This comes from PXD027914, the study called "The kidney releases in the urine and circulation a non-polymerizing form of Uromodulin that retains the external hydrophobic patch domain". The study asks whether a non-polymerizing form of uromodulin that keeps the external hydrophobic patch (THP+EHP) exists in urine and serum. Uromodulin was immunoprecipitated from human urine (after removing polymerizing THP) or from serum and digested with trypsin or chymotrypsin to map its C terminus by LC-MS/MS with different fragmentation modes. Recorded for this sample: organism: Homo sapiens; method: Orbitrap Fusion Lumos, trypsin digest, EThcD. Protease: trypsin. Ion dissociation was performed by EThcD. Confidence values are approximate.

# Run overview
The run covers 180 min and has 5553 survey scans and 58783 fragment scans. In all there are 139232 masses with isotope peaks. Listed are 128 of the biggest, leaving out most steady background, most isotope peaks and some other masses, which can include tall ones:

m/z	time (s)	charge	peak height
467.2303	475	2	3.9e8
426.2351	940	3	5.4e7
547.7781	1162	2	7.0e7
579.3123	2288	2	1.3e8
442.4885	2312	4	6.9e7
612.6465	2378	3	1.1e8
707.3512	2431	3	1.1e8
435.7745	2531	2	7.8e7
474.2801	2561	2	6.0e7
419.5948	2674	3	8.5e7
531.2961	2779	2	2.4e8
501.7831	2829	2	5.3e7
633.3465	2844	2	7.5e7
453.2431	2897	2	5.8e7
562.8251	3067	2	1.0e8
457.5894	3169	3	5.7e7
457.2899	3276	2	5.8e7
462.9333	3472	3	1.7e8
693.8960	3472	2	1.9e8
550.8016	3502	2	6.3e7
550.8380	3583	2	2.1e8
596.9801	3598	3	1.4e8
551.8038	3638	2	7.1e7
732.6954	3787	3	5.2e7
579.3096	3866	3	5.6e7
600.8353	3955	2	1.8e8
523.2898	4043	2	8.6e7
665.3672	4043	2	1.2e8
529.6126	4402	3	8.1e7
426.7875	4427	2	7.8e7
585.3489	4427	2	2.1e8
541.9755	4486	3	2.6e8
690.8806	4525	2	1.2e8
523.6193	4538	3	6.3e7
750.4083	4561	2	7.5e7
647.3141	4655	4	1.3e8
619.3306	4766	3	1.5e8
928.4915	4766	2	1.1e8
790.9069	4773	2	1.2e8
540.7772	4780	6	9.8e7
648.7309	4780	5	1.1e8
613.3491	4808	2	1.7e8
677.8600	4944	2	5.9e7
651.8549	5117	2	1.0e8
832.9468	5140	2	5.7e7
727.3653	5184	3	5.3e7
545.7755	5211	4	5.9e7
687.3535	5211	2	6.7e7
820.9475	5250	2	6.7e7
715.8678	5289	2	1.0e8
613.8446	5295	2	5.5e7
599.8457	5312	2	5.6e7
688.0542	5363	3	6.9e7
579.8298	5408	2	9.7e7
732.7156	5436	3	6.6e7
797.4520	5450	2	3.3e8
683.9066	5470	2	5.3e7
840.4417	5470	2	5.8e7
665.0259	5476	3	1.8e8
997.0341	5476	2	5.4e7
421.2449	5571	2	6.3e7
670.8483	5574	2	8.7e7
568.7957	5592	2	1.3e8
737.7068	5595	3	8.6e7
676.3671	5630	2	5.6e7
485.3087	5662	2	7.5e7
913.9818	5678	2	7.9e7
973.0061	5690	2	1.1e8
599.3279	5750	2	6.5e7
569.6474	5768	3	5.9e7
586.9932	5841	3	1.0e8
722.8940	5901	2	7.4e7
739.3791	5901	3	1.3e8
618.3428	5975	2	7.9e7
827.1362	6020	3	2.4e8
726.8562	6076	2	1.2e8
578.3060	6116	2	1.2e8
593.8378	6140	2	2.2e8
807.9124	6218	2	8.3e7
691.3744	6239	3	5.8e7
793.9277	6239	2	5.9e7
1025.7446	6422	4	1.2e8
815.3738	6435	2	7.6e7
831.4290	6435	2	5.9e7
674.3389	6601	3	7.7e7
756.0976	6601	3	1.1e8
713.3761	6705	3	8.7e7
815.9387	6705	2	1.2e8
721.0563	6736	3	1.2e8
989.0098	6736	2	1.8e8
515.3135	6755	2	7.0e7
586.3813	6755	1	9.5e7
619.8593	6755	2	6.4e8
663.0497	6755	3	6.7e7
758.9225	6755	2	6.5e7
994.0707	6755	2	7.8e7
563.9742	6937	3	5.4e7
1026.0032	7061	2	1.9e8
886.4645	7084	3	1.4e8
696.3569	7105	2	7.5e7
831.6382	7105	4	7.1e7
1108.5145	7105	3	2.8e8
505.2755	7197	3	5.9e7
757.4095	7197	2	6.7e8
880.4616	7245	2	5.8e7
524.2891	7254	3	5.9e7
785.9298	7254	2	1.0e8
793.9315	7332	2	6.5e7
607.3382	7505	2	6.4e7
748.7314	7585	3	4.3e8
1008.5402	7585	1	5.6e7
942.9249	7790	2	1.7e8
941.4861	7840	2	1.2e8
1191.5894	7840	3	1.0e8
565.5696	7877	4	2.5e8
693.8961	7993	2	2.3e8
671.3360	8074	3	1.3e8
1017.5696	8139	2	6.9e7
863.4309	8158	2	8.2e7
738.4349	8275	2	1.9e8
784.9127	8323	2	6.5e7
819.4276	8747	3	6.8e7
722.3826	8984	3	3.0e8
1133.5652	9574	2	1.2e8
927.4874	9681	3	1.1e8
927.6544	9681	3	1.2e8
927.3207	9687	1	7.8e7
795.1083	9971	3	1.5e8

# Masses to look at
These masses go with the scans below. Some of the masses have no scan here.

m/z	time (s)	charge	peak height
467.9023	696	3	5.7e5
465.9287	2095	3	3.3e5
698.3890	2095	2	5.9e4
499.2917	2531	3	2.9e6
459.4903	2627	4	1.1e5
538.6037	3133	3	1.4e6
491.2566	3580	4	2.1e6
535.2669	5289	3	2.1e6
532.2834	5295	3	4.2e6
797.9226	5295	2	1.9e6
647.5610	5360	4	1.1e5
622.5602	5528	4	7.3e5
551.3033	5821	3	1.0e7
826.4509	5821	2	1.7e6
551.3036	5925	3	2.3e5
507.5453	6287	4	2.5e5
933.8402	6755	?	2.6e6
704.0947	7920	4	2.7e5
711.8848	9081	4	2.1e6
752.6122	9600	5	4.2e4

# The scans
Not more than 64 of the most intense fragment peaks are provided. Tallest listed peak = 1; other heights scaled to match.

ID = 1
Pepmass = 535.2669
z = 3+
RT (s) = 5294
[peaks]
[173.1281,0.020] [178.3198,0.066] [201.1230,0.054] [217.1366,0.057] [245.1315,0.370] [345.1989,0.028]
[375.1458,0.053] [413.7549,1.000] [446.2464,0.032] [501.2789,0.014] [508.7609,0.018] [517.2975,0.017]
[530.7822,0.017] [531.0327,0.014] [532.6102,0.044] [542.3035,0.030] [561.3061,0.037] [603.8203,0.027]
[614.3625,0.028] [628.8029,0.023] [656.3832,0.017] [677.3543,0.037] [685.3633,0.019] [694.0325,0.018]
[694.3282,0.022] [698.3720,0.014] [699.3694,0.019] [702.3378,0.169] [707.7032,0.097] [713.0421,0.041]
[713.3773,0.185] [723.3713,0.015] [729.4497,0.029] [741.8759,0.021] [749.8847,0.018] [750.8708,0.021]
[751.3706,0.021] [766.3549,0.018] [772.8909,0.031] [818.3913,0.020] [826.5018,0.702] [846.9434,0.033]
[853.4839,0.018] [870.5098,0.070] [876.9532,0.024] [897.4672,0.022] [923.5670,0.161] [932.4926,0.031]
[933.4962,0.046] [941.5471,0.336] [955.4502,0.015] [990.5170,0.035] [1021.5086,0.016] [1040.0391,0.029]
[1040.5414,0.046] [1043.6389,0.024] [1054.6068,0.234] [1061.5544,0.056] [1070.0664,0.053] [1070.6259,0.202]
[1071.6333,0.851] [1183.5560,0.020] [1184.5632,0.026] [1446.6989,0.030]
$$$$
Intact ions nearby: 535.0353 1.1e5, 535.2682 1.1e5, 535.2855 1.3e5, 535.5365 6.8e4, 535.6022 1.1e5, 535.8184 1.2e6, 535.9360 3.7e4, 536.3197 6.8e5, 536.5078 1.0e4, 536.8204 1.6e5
Leading candidate: SLFGDLHAYGPDGVR (high)
Labelled peaks:
173.1281,a(2)
201.1230,b(2)
628.8029,y(12)^2
694.3282,z(13)^2
702.3378,y(13)^2
750.8708,z(14)^2
751.3706,z(14)^2+i
818.3913,z(8)
955.4502,z(9)
1021.5086,c(9)
1183.5560,z(11)
1184.5632,z(11)+H
1446.6989,c(14)

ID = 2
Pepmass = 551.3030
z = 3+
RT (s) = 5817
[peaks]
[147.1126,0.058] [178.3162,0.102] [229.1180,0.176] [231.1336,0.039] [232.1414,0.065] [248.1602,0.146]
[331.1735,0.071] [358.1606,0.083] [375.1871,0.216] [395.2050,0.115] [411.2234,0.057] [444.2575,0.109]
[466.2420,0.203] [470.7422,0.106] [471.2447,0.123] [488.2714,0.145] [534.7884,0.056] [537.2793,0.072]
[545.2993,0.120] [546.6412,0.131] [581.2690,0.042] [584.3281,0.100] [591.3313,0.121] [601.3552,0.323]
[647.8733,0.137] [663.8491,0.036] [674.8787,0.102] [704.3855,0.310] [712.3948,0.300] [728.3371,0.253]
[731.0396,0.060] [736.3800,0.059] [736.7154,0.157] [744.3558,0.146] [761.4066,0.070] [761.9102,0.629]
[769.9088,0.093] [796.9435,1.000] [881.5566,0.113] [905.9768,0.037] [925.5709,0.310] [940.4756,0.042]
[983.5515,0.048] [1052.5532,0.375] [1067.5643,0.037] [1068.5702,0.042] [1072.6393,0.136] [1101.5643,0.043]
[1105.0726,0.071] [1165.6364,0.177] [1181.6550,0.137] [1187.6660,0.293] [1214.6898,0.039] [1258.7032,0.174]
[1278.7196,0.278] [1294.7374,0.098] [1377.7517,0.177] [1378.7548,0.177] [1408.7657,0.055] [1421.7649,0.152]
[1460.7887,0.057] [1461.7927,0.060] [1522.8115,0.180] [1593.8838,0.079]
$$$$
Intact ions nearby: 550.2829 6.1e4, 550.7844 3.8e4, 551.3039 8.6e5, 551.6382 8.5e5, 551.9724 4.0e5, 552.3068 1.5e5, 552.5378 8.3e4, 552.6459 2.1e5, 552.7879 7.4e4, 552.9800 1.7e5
Leading candidate: IDELIKPVFDAYTK (very high)
Labelled peaks:
147.1126,y(1)
229.1180,b(2)
231.1336,y(2)-NH3
232.1414,z(2)
248.1602,y(2)
358.1606,b(3)
375.1871,c(3)
395.2050,z(3)
411.2234,y(3)
466.2420,z(4)
470.7422,y(8)^2
471.2447,b(4)
488.2714,c(4)
534.7884,y(9)^2
545.2993,precursor-H2O^3
581.2690,z(5)
584.3281,b(5)
591.3313,y(10)^2
601.3552,c(5)
647.8733,y(11)^2
704.3855,z(12)^2
712.3948,y(12)^2
728.3371,z(6)
744.3558,y(6)
761.9102,c(13)^2
769.9088,y(13)^2
925.5709,c(8)
940.4756,y(8)
1052.5532,z(9)
1068.5702,y(9)
1072.6393,c(9)
1165.6364,z(10)
1181.6550,y(10)
1187.6660,c(10)
1258.7032,c(11)
1278.7196,z(11)
1294.7374,y(11)
1408.7657,z(12)+H
1421.7649,c(12)
1522.8115,c(13)

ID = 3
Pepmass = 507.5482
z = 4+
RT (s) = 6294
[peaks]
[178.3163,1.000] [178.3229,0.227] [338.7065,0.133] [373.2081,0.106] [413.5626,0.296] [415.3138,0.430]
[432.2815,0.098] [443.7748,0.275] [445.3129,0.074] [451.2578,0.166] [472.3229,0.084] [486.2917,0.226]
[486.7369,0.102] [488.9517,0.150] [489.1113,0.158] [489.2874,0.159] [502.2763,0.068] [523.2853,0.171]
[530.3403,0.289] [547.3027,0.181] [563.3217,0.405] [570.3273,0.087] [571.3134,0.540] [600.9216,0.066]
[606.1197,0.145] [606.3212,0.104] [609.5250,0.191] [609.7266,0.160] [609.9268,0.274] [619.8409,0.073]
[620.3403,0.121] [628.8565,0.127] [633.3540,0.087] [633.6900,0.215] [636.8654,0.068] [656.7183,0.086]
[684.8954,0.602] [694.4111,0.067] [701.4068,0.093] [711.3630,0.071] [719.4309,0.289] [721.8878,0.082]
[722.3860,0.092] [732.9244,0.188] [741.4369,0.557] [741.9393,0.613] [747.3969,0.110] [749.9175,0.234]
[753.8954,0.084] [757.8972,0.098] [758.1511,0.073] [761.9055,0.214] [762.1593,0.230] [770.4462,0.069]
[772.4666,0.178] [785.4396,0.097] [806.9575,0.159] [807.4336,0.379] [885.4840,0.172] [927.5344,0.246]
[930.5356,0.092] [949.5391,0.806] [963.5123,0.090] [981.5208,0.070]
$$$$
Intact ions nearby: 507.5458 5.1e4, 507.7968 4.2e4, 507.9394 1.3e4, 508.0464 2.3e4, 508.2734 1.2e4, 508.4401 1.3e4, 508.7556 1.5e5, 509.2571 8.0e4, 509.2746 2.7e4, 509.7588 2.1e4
Leading candidate: LKRDELTGDIPIIMLTAK (high)
Labelled peaks:
338.7065,y(6)^2
413.5626,b(11)^3
415.3138,c(3)
432.2815,y(4)
443.7748,y(8)^2
451.2578,b(12)^3
488.9517,b(13)^3
489.2874,b(13)^3+i
523.2853,c(9)^2
530.3403,c(4)
547.3027,z(5)
563.3217,y(5)
570.3273,b(15)^3
571.3134,b(10)^2
619.8409,b(11)^2
628.8565,z(12)^2
636.8654,y(12)^2
684.8954,c(12)^2
732.9244,b(13)^2
741.4369,c(13)^2
741.9393,c(13)^2+i
749.9175,z(14)^2
772.4666,c(6)
806.9575,c(14)^2
807.4336,z(15)^2
885.4840,z(16)^2
930.5356,c(8)
949.5391,c(17)^2

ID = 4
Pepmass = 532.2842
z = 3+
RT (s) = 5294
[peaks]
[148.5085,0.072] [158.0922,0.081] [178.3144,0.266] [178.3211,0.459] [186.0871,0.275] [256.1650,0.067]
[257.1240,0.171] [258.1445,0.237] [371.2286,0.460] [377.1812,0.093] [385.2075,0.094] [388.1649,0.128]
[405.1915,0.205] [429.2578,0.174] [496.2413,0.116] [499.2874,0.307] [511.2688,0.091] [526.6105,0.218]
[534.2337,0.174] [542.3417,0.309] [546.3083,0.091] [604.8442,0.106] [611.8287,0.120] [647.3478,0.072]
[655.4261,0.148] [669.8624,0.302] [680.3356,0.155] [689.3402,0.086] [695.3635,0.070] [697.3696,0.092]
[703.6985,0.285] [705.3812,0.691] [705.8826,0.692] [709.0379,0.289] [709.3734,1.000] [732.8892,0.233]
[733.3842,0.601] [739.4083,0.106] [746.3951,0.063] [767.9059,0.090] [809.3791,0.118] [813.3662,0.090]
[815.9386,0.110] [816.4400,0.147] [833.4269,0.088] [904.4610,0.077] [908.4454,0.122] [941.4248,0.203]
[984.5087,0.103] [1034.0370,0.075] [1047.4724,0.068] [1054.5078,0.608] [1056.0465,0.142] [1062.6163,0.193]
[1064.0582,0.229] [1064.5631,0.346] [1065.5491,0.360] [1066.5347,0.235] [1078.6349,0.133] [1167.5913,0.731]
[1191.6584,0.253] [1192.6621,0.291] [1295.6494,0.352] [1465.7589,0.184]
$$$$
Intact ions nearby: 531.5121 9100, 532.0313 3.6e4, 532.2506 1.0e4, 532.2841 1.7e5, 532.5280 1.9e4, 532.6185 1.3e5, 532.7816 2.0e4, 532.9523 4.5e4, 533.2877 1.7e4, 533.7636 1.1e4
Leading candidate: NAAMEAAHQILQLGK (very high)
Labelled peaks:
158.0922,a(2)
186.0871,b(2)
257.1240,b(3)
388.1649,b(4)
405.1915,c(4)
429.2578,z(4)
526.6105,precursor-NH3^3
534.2337,c(5)
542.3417,z(5)
655.4261,z(6)
669.8624,y(12)^2
697.3696,z(13)^2
705.3812,y(13)^2
705.8826,y(13)^2+i
732.8892,z(14)^2
733.3842,c(14)^2
813.3662,c(8)
941.4248,c(9)
1054.5078,c(10)
1062.6163,z(10)
1078.6349,y(10)
1167.5913,c(11)
1191.6584,z(11)
1192.6621,z(11)+H
1295.6494,c(12)
1465.7589,c(14)

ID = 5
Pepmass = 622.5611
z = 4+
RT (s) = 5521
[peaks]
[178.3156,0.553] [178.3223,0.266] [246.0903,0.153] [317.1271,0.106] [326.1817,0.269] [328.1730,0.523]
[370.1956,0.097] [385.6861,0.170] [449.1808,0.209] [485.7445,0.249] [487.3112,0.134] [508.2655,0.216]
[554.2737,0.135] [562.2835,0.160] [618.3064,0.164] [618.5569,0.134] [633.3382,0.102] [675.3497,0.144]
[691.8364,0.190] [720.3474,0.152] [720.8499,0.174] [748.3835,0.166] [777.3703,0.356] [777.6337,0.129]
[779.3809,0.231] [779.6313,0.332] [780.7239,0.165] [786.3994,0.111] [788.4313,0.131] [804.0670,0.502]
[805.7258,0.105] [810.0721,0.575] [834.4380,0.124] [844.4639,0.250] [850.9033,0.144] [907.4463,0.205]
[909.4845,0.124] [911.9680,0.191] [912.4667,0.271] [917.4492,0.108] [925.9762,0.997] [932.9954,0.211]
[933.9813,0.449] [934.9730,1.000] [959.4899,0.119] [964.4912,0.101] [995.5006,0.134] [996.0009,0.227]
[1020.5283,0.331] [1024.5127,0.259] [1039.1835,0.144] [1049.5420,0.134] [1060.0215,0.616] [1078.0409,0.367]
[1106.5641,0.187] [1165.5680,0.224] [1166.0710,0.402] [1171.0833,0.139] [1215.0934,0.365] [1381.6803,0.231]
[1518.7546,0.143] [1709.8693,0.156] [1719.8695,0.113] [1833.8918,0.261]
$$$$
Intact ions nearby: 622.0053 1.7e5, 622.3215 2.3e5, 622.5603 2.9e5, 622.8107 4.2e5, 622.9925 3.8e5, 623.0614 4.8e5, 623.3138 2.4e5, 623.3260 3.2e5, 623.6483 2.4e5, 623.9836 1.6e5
Leading candidate: MNADLILFNGQFHTVDRENPR (very high)
Labelled peaks:
246.0903,b(2)
317.1271,b(3)
328.1730,z(5)^2
370.1956,z(3)
385.6861,z(6)^2
449.1808,c(4)
485.7445,z(8)^2
554.2737,z(9)^2
562.2835,y(9)^2
618.3064,precursor-NH3^4
618.5569,precursor-NH3^4+i
675.3497,c(6)
691.8364,z(11)^2
720.3474,z(12)^2
720.8499,z(12)^2+i
777.3703,z(13)^2
780.7239,z(20)^3
788.4313,c(7)
850.9033,z(14)^2
907.4463,z(15)^2
917.4492,c(16)^2
995.5006,c(17)^2
996.0009,c(17)^2+i
1020.5283,z(17)^2
1049.5420,c(9)
1060.0215,c(18)^2
1078.0409,z(18)^2
1106.5641,c(10)
1165.5680,c(20)^2
1166.0710,c(20)^2+i
1381.6803,c(12)
1518.7546,c(13)
1833.8918,c(16)

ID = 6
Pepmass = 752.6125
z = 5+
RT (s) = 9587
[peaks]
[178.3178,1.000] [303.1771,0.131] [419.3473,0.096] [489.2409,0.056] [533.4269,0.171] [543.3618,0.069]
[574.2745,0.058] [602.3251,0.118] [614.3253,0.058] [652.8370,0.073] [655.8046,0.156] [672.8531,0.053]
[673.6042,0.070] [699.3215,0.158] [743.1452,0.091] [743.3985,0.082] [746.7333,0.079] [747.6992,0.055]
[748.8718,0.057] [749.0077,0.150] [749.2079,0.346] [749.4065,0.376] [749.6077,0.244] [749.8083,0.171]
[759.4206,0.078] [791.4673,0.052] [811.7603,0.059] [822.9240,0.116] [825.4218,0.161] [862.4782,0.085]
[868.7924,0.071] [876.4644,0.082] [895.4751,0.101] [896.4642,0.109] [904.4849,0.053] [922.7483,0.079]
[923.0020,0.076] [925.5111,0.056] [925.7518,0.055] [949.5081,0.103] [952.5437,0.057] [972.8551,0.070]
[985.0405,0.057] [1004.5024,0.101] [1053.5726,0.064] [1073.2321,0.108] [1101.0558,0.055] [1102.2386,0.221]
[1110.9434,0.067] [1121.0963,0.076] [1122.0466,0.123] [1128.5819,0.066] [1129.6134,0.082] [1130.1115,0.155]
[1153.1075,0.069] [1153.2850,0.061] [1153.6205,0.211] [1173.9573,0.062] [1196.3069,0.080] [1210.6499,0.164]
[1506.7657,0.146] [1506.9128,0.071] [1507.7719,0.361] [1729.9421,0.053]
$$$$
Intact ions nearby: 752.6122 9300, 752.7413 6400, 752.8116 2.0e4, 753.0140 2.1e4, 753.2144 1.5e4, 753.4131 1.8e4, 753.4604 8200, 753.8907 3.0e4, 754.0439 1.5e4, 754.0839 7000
Leading candidate: none found

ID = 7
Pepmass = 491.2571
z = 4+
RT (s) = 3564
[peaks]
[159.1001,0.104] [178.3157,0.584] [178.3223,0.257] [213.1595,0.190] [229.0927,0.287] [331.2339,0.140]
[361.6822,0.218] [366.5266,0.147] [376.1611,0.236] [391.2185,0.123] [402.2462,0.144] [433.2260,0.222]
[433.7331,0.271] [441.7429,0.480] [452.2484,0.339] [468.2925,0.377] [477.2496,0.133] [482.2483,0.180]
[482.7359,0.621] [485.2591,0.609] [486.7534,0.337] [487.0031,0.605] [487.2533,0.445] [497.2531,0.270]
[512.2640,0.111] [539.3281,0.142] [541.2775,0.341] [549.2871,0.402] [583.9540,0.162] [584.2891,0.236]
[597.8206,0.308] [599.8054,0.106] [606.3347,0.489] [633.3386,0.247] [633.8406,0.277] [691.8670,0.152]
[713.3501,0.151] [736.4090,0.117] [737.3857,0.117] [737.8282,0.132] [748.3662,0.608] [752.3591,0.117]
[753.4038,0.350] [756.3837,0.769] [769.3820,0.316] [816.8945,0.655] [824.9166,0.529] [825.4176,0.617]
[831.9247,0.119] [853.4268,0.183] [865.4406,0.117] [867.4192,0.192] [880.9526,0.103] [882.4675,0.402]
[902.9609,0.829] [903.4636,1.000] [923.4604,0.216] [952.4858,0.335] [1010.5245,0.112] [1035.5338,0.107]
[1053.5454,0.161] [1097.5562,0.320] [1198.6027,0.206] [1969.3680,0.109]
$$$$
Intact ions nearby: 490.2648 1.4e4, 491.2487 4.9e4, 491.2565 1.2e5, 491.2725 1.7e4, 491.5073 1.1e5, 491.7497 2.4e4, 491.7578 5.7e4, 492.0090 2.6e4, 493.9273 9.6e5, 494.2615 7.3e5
Leading candidate: VLTHADDIQSTLAEHGVR (very high)
Labelled peaks:
159.1001,z(1)
213.1595,b(2)
331.2339,c(3)
366.5266,y(10)^3
391.2185,y(7)^2
433.2260,b(8)^2
433.7331,z(8)^2
441.7429,y(8)^2
452.2484,z(4)
468.2925,c(4)
477.2496,z(9)^2
485.2591,y(9)^2
486.7534,precursor-H2O^4
487.0031,precursor-NH3^4
487.2533,precursor-NH3^4+i
497.2531,b(9)^2
539.3281,c(5)
541.2775,z(10)^2
549.2871,y(10)^2
583.9540,y(16)^3
584.2891,y(16)^3+i
597.8206,z(11)^2
599.8054,c(11)^2
691.8670,c(13)^2
748.3662,z(14)^2
752.3591,b(7)
769.3820,c(7)
816.8945,z(15)^2
853.4268,c(16)^2
865.4406,b(8)
867.4192,z(16)^2
902.9609,c(17)^2
903.4636,c(17)^2+i
923.4604,y(17)-NH3^2
952.4858,y(9)-NH3
1010.5245,c(9)
1198.6027,c(11)
Apparently also in the isolation window: NNFGFLNR, charge 2, m/z 491.25; its peaks: b(2) 229.0927, b(3) 376.1611, y(3) 402.2462, y(5) 606.3347, y(6) 753.4038

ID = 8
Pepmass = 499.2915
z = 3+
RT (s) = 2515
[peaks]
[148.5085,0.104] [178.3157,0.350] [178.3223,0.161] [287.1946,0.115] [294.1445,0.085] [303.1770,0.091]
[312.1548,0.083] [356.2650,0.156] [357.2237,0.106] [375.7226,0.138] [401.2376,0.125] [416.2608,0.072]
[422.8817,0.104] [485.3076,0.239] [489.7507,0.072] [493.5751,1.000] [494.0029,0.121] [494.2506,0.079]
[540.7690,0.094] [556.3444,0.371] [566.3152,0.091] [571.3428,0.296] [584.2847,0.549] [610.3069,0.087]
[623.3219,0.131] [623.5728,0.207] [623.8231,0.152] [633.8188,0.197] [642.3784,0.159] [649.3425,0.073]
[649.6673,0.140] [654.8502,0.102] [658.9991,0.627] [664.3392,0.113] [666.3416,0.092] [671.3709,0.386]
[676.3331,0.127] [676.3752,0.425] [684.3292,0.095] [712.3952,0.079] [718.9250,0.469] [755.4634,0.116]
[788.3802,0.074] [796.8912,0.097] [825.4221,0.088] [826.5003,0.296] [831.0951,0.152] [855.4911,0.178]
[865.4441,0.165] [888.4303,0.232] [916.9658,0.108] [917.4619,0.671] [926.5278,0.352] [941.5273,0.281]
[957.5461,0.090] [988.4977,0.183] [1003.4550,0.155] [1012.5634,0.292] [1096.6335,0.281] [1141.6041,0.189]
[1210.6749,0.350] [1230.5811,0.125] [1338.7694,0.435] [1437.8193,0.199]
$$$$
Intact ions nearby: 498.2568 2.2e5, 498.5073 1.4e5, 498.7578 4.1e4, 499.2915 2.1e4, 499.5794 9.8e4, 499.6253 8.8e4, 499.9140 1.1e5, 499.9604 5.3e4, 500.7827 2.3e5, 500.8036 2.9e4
Leading candidate: KLPEADALAAVNKR (very high)
Labelled peaks:
287.1946,z(2)
356.2650,c(3)
401.2376,z(3)
485.3076,c(4)
556.3444,c(5)
571.3428,z(5)
642.3784,z(6)
671.3709,c(6)
676.3752,z(13)^2
755.4634,z(7)
826.5003,z(8)
855.4911,c(8)
926.5278,c(9)
941.5273,z(9)
957.5461,y(9)
1012.5634,z(10)
1096.6335,c(11)
1141.6041,z(11)
1210.6749,c(12)
1338.7694,c(13)

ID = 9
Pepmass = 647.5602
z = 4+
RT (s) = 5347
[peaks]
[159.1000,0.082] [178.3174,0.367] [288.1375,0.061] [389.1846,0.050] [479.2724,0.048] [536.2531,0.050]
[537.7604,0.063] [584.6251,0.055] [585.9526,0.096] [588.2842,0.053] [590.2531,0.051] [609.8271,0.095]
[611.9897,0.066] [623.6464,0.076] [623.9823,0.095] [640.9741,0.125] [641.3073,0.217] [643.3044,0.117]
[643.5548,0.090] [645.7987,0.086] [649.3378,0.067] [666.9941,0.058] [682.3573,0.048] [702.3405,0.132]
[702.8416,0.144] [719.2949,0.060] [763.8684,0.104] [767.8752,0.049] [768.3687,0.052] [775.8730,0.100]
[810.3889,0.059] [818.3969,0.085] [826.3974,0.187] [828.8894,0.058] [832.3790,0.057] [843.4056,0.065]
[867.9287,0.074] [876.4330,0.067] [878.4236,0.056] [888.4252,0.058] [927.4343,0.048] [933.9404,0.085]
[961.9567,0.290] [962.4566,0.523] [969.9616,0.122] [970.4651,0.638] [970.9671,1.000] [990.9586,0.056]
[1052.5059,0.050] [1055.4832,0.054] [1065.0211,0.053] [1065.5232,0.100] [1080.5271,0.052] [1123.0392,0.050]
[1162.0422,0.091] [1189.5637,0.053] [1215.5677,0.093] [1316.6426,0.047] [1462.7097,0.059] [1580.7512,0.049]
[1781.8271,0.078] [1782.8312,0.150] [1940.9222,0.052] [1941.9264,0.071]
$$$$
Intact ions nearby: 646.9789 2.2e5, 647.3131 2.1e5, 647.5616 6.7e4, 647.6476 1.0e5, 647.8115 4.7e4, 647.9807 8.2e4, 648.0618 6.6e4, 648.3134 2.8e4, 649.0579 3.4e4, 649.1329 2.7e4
Leading candidate: TFRGEAGRGDADYLFVLENDEGR (very high)
Labelled peaks:
159.1000,z(1)
479.2724,c(4)
585.9526,b(16)^3
590.2531,y(5)
623.6464,b(17)^3
623.9823,b(17)^3+i
643.3044,precursor-NH3^4
643.5548,precursor-NH3^4+i
719.2949,y(6)
763.8684,c(14)^2
828.8894,b(15)^2
832.3790,y(7)
878.4236,b(16)^2
990.9586,z(18)^2
1055.4832,z(19)^2
1065.0211,c(19)^2
1065.5232,c(19)^2+i
1162.0422,z(21)^2
1215.5677,c(22)^2

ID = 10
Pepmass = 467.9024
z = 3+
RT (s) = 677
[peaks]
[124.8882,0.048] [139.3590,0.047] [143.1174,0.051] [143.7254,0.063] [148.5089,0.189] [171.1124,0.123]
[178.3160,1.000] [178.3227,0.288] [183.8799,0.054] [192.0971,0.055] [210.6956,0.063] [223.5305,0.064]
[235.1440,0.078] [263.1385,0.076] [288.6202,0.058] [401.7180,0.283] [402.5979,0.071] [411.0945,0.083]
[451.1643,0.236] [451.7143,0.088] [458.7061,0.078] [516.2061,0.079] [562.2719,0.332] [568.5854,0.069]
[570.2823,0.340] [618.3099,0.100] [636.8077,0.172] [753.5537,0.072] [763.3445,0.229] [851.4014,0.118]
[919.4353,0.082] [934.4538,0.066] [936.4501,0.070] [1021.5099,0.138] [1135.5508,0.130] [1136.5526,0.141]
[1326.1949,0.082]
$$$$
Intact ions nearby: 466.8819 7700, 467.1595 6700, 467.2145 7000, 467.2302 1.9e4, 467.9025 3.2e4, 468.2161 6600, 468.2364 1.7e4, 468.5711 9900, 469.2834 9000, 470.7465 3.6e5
Leading candidate: VYAAYHEAVNHK (moderate)
Labelled peaks:
235.1440,a(2)
263.1385,b(2)
562.2719,z(10)^2
570.2823,y(10)^2
636.8077,c(11)^2
851.4014,c(7)
1021.5099,c(9)
1135.5508,c(10)
1136.5526,c(10)+i

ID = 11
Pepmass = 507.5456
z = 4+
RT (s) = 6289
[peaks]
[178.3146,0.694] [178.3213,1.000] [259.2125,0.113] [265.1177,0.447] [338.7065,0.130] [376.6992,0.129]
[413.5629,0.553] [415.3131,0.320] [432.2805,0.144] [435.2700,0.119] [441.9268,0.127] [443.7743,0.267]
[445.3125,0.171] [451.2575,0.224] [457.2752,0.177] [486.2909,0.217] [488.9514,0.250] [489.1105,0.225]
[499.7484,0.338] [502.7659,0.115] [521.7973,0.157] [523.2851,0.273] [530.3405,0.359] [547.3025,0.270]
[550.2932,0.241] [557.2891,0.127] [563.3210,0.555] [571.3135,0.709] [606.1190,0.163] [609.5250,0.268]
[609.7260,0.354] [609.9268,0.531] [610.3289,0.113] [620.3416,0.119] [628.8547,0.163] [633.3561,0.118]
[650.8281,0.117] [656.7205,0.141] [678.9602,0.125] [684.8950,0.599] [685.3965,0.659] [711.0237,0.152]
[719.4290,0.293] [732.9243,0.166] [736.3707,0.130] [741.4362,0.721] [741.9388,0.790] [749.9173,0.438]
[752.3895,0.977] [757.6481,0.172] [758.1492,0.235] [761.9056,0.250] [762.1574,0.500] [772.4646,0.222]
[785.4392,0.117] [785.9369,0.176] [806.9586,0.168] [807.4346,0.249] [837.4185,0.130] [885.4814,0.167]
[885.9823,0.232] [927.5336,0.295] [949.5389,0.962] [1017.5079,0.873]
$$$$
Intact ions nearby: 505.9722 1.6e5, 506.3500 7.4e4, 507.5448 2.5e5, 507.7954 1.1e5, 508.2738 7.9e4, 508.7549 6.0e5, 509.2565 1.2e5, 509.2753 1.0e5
The same precursor as scan 3 and at about the same time. Recurring here: scan 3's y(5), y(6)^2, y(8)^2, z(5), z(12)^2, z(14)^2, z(15)^2 and z(16)^2.
Leading candidate: LKRDELTGDIPIIMLTAK (very high)
Labelled peaks:
259.2125,c(2)
338.7065,y(6)^2
413.5629,b(11)^3
415.3131,c(3)
432.2805,y(4)
443.7743,y(8)^2
451.2575,b(12)^3
488.9514,b(13)^3
523.2851,c(9)^2
530.3405,c(4)
547.3025,z(5)
563.3210,y(5)
571.3135,b(10)^2
628.8547,z(12)^2
684.8950,c(12)^2
685.3965,z(13)^2
732.9243,b(13)^2
741.4362,c(13)^2
741.9388,c(13)^2+i
749.9173,z(14)^2
772.4646,c(6)
806.9586,c(14)^2
807.4346,z(15)^2
885.4814,z(16)^2
885.9823,z(16)^2+i
949.5389,c(17)^2

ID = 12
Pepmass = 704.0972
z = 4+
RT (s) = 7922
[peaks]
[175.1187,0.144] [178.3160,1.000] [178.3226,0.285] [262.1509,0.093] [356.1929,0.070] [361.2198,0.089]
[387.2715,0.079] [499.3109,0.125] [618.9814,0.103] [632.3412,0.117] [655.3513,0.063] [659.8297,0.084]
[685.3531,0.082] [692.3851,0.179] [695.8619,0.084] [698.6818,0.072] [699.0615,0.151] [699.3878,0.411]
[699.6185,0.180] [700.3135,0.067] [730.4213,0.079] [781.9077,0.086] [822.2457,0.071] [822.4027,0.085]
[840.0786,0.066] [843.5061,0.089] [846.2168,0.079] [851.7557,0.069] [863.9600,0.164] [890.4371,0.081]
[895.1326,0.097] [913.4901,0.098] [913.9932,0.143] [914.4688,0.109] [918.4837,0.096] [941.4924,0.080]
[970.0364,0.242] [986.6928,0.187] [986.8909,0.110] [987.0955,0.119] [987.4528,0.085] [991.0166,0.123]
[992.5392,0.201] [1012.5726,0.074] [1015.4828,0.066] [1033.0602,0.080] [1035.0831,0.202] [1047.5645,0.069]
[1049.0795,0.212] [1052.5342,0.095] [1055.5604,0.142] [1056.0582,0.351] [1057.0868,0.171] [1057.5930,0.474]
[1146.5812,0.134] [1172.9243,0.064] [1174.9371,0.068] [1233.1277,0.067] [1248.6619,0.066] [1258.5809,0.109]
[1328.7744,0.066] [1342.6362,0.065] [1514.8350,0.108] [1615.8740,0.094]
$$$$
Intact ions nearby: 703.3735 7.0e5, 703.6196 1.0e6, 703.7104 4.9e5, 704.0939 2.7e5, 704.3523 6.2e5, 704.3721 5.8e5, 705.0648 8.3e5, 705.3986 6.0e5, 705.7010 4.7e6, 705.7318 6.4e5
Leading candidate: unidentified

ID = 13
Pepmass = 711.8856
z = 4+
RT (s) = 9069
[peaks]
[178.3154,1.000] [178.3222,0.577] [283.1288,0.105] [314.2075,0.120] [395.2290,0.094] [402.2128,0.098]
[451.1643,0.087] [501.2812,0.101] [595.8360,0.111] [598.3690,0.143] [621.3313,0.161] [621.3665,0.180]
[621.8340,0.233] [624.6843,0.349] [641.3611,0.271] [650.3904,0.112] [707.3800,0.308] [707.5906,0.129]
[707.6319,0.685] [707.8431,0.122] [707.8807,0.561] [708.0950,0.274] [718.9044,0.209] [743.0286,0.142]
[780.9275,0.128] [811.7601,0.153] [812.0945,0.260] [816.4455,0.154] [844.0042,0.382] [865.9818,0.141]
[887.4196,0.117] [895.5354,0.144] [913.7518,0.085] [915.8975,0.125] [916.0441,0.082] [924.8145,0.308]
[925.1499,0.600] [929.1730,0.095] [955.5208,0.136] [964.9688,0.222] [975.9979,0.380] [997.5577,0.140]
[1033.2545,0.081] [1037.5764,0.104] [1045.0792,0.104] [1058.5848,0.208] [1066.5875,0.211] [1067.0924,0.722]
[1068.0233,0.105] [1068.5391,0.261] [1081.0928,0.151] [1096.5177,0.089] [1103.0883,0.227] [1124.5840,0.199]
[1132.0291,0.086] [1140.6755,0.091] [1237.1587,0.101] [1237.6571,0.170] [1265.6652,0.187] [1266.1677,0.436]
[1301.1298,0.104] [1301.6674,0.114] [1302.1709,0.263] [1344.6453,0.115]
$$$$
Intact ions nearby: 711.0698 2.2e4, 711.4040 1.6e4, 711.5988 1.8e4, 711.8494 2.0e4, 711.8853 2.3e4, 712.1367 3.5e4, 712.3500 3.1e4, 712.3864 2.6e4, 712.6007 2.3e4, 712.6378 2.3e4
Leading candidate: QLGLPDDPVSIEQFVASHSPLKPELK (high)
Labelled peaks:
395.2290,b(4)-NH3
595.8360,z(11)^2
598.3690,z(5)
641.3611,c(6)
707.3800,precursor-H2O^4
707.6319,precursor-NH3^4
707.8807,precursor-NH3^4+i
718.9044,z(13)^2
811.7601,y(22)^3
812.0945,y(22)^3+i
895.5354,z(8)
955.5208,y(17)^2
975.9979,c(18)^2
1103.0883,z(20)^2
1124.5840,c(21)^2
1237.1587,c(23)^2
1237.6571,c(23)^2+i
1265.6652,z(23)^2
1266.1677,z(23)^2+i
1301.6674,c(24)^2
1302.1709,c(24)^2+i

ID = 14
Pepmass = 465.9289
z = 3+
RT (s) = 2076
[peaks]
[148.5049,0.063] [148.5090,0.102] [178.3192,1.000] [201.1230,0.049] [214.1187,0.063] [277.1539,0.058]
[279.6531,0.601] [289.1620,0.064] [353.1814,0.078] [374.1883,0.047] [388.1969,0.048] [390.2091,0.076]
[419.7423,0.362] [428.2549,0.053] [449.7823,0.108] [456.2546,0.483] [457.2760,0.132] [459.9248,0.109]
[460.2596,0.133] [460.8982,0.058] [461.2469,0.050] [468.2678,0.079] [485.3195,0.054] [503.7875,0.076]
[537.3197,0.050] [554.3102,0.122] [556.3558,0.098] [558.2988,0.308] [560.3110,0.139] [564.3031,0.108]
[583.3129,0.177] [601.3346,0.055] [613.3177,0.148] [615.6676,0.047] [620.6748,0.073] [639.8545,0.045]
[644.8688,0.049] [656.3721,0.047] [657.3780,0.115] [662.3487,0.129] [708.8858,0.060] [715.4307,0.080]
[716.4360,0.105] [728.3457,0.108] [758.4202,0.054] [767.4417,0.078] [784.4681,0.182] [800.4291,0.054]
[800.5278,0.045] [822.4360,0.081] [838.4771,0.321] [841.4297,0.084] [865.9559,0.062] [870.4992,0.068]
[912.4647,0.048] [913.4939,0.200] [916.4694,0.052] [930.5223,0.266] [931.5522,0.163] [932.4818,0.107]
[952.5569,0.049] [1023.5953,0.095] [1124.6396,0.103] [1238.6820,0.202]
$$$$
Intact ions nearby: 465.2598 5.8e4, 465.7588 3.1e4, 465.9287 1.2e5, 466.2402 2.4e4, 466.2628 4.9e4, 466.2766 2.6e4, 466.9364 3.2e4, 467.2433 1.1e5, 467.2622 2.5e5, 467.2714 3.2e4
Leading candidate: TLRPALDAPATGGR (very high)
Labelled peaks:
279.6531,y(6)^2
289.1620,y(3)
374.1883,z(4)
390.2091,y(4)
419.7423,b(8)^2
428.2549,c(8)^2
459.9248,precursor-H2O^3
460.2596,precursor-H2O^3+i
461.2469,y(5)
468.2678,b(9)^2
485.3195,c(4)
503.7875,b(10)^2
554.3102,b(11)^2
556.3558,c(5)
558.2988,y(6)
583.3129,z(12)^2
613.3177,z(7)
639.8545,z(13)^2
728.3457,z(8)
767.4417,b(7)
784.4681,c(7)
838.4771,b(8)
841.4297,z(9)
912.4647,z(10)
952.5569,c(9)
1023.5953,c(10)
1124.6396,c(11)
1238.6820,c(13)

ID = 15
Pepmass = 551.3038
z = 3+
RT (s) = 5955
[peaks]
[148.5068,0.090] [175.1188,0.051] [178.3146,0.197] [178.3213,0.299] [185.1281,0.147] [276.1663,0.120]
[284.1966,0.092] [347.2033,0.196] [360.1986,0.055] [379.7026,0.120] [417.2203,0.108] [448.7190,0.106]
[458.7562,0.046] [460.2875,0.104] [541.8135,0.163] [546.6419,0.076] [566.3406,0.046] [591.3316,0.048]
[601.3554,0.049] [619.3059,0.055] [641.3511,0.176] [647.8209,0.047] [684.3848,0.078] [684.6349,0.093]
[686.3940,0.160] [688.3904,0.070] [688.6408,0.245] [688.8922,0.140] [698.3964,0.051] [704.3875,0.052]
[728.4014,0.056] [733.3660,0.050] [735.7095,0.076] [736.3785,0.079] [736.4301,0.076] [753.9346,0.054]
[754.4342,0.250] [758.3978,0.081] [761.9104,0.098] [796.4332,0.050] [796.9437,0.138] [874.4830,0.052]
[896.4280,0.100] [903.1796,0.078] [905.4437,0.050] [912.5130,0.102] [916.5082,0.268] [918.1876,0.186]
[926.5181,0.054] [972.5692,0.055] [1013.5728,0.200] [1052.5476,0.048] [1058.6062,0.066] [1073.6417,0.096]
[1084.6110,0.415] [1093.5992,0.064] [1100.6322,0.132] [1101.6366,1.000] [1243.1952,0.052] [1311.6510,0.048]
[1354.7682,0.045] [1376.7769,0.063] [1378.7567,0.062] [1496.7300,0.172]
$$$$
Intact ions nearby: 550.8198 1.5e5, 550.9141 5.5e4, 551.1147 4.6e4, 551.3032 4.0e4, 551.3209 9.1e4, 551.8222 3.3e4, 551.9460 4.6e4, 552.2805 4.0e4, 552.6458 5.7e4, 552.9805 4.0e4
Same precursor as scan 2, but 2 min later. The peaks in common include that scan's c(5), c(13)^2, y(10)^2, z(9) and z(12)^2.
Leading candidate: IDELIKPVFDAYTK (high)
Labelled peaks:
591.3316,y(10)^2
601.3554,c(5)
704.3875,z(12)^2
761.9104,c(13)^2
1052.5476,z(9)

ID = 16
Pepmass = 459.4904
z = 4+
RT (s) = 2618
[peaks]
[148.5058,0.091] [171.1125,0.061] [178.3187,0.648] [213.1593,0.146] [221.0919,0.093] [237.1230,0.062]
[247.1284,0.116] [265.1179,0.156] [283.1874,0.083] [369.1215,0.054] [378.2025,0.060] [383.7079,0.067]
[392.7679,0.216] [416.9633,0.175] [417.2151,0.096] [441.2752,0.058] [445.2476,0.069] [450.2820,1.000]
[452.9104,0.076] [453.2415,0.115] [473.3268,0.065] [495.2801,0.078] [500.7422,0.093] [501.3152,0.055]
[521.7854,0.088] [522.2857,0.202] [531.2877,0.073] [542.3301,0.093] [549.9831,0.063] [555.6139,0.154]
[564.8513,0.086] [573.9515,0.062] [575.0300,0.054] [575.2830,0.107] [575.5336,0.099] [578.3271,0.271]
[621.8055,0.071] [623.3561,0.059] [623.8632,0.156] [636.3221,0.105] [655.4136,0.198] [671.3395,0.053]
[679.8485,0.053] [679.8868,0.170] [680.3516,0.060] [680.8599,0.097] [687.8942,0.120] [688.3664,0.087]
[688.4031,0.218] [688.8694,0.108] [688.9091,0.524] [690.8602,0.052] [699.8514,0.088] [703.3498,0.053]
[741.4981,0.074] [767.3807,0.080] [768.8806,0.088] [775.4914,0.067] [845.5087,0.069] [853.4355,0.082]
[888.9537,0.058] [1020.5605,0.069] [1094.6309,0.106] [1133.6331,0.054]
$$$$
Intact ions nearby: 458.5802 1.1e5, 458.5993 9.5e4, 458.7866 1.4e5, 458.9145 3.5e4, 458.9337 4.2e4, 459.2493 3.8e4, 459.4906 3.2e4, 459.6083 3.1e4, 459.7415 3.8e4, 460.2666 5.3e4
Leading candidate: GLPFRDC(+57.02)HEIVGHAVK (high)
Labelled peaks:
171.1125,b(2)
416.9633,y(14)^4
417.2151,y(14)^4+i
495.2801,z(5)
500.7422,c(8)^2
555.6139,y(14)^3
621.8055,c(10)^2
671.3395,c(11)^2
699.8514,c(12)^2
853.4355,c(15)^2

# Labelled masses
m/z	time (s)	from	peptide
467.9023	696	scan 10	VYAAYHEAVNHK (uncertain)
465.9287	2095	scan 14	TLRPALDAPATGGR
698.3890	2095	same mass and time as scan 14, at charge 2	TLRPALDAPATGGR
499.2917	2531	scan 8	KLPEADALAAVNKR
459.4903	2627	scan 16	GLPFRDC(+57.02)HEIVGHAVK
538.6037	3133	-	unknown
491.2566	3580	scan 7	VLTHADDIQSTLAEHGVR
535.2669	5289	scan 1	SLFGDLHAYGPDGVR
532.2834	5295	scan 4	NAAMEAAHQILQLGK
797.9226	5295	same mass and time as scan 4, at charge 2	NAAMEAAHQILQLGK
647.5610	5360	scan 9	TFRGEAGRGDADYLFVLENDEGR
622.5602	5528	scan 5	MNADLILFNGQFHTVDRENPR
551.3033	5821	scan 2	IDELIKPVFDAYTK
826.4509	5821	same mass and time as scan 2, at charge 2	IDELIKPVFDAYTK
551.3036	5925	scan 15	IDELIKPVFDAYTK
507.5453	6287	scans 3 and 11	LKRDELTGDIPIIMLTAK
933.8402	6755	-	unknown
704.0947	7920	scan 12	unknown
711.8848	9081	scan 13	QLGLPDDPVSIEQFVASHSPLKPELK
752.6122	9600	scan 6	unknown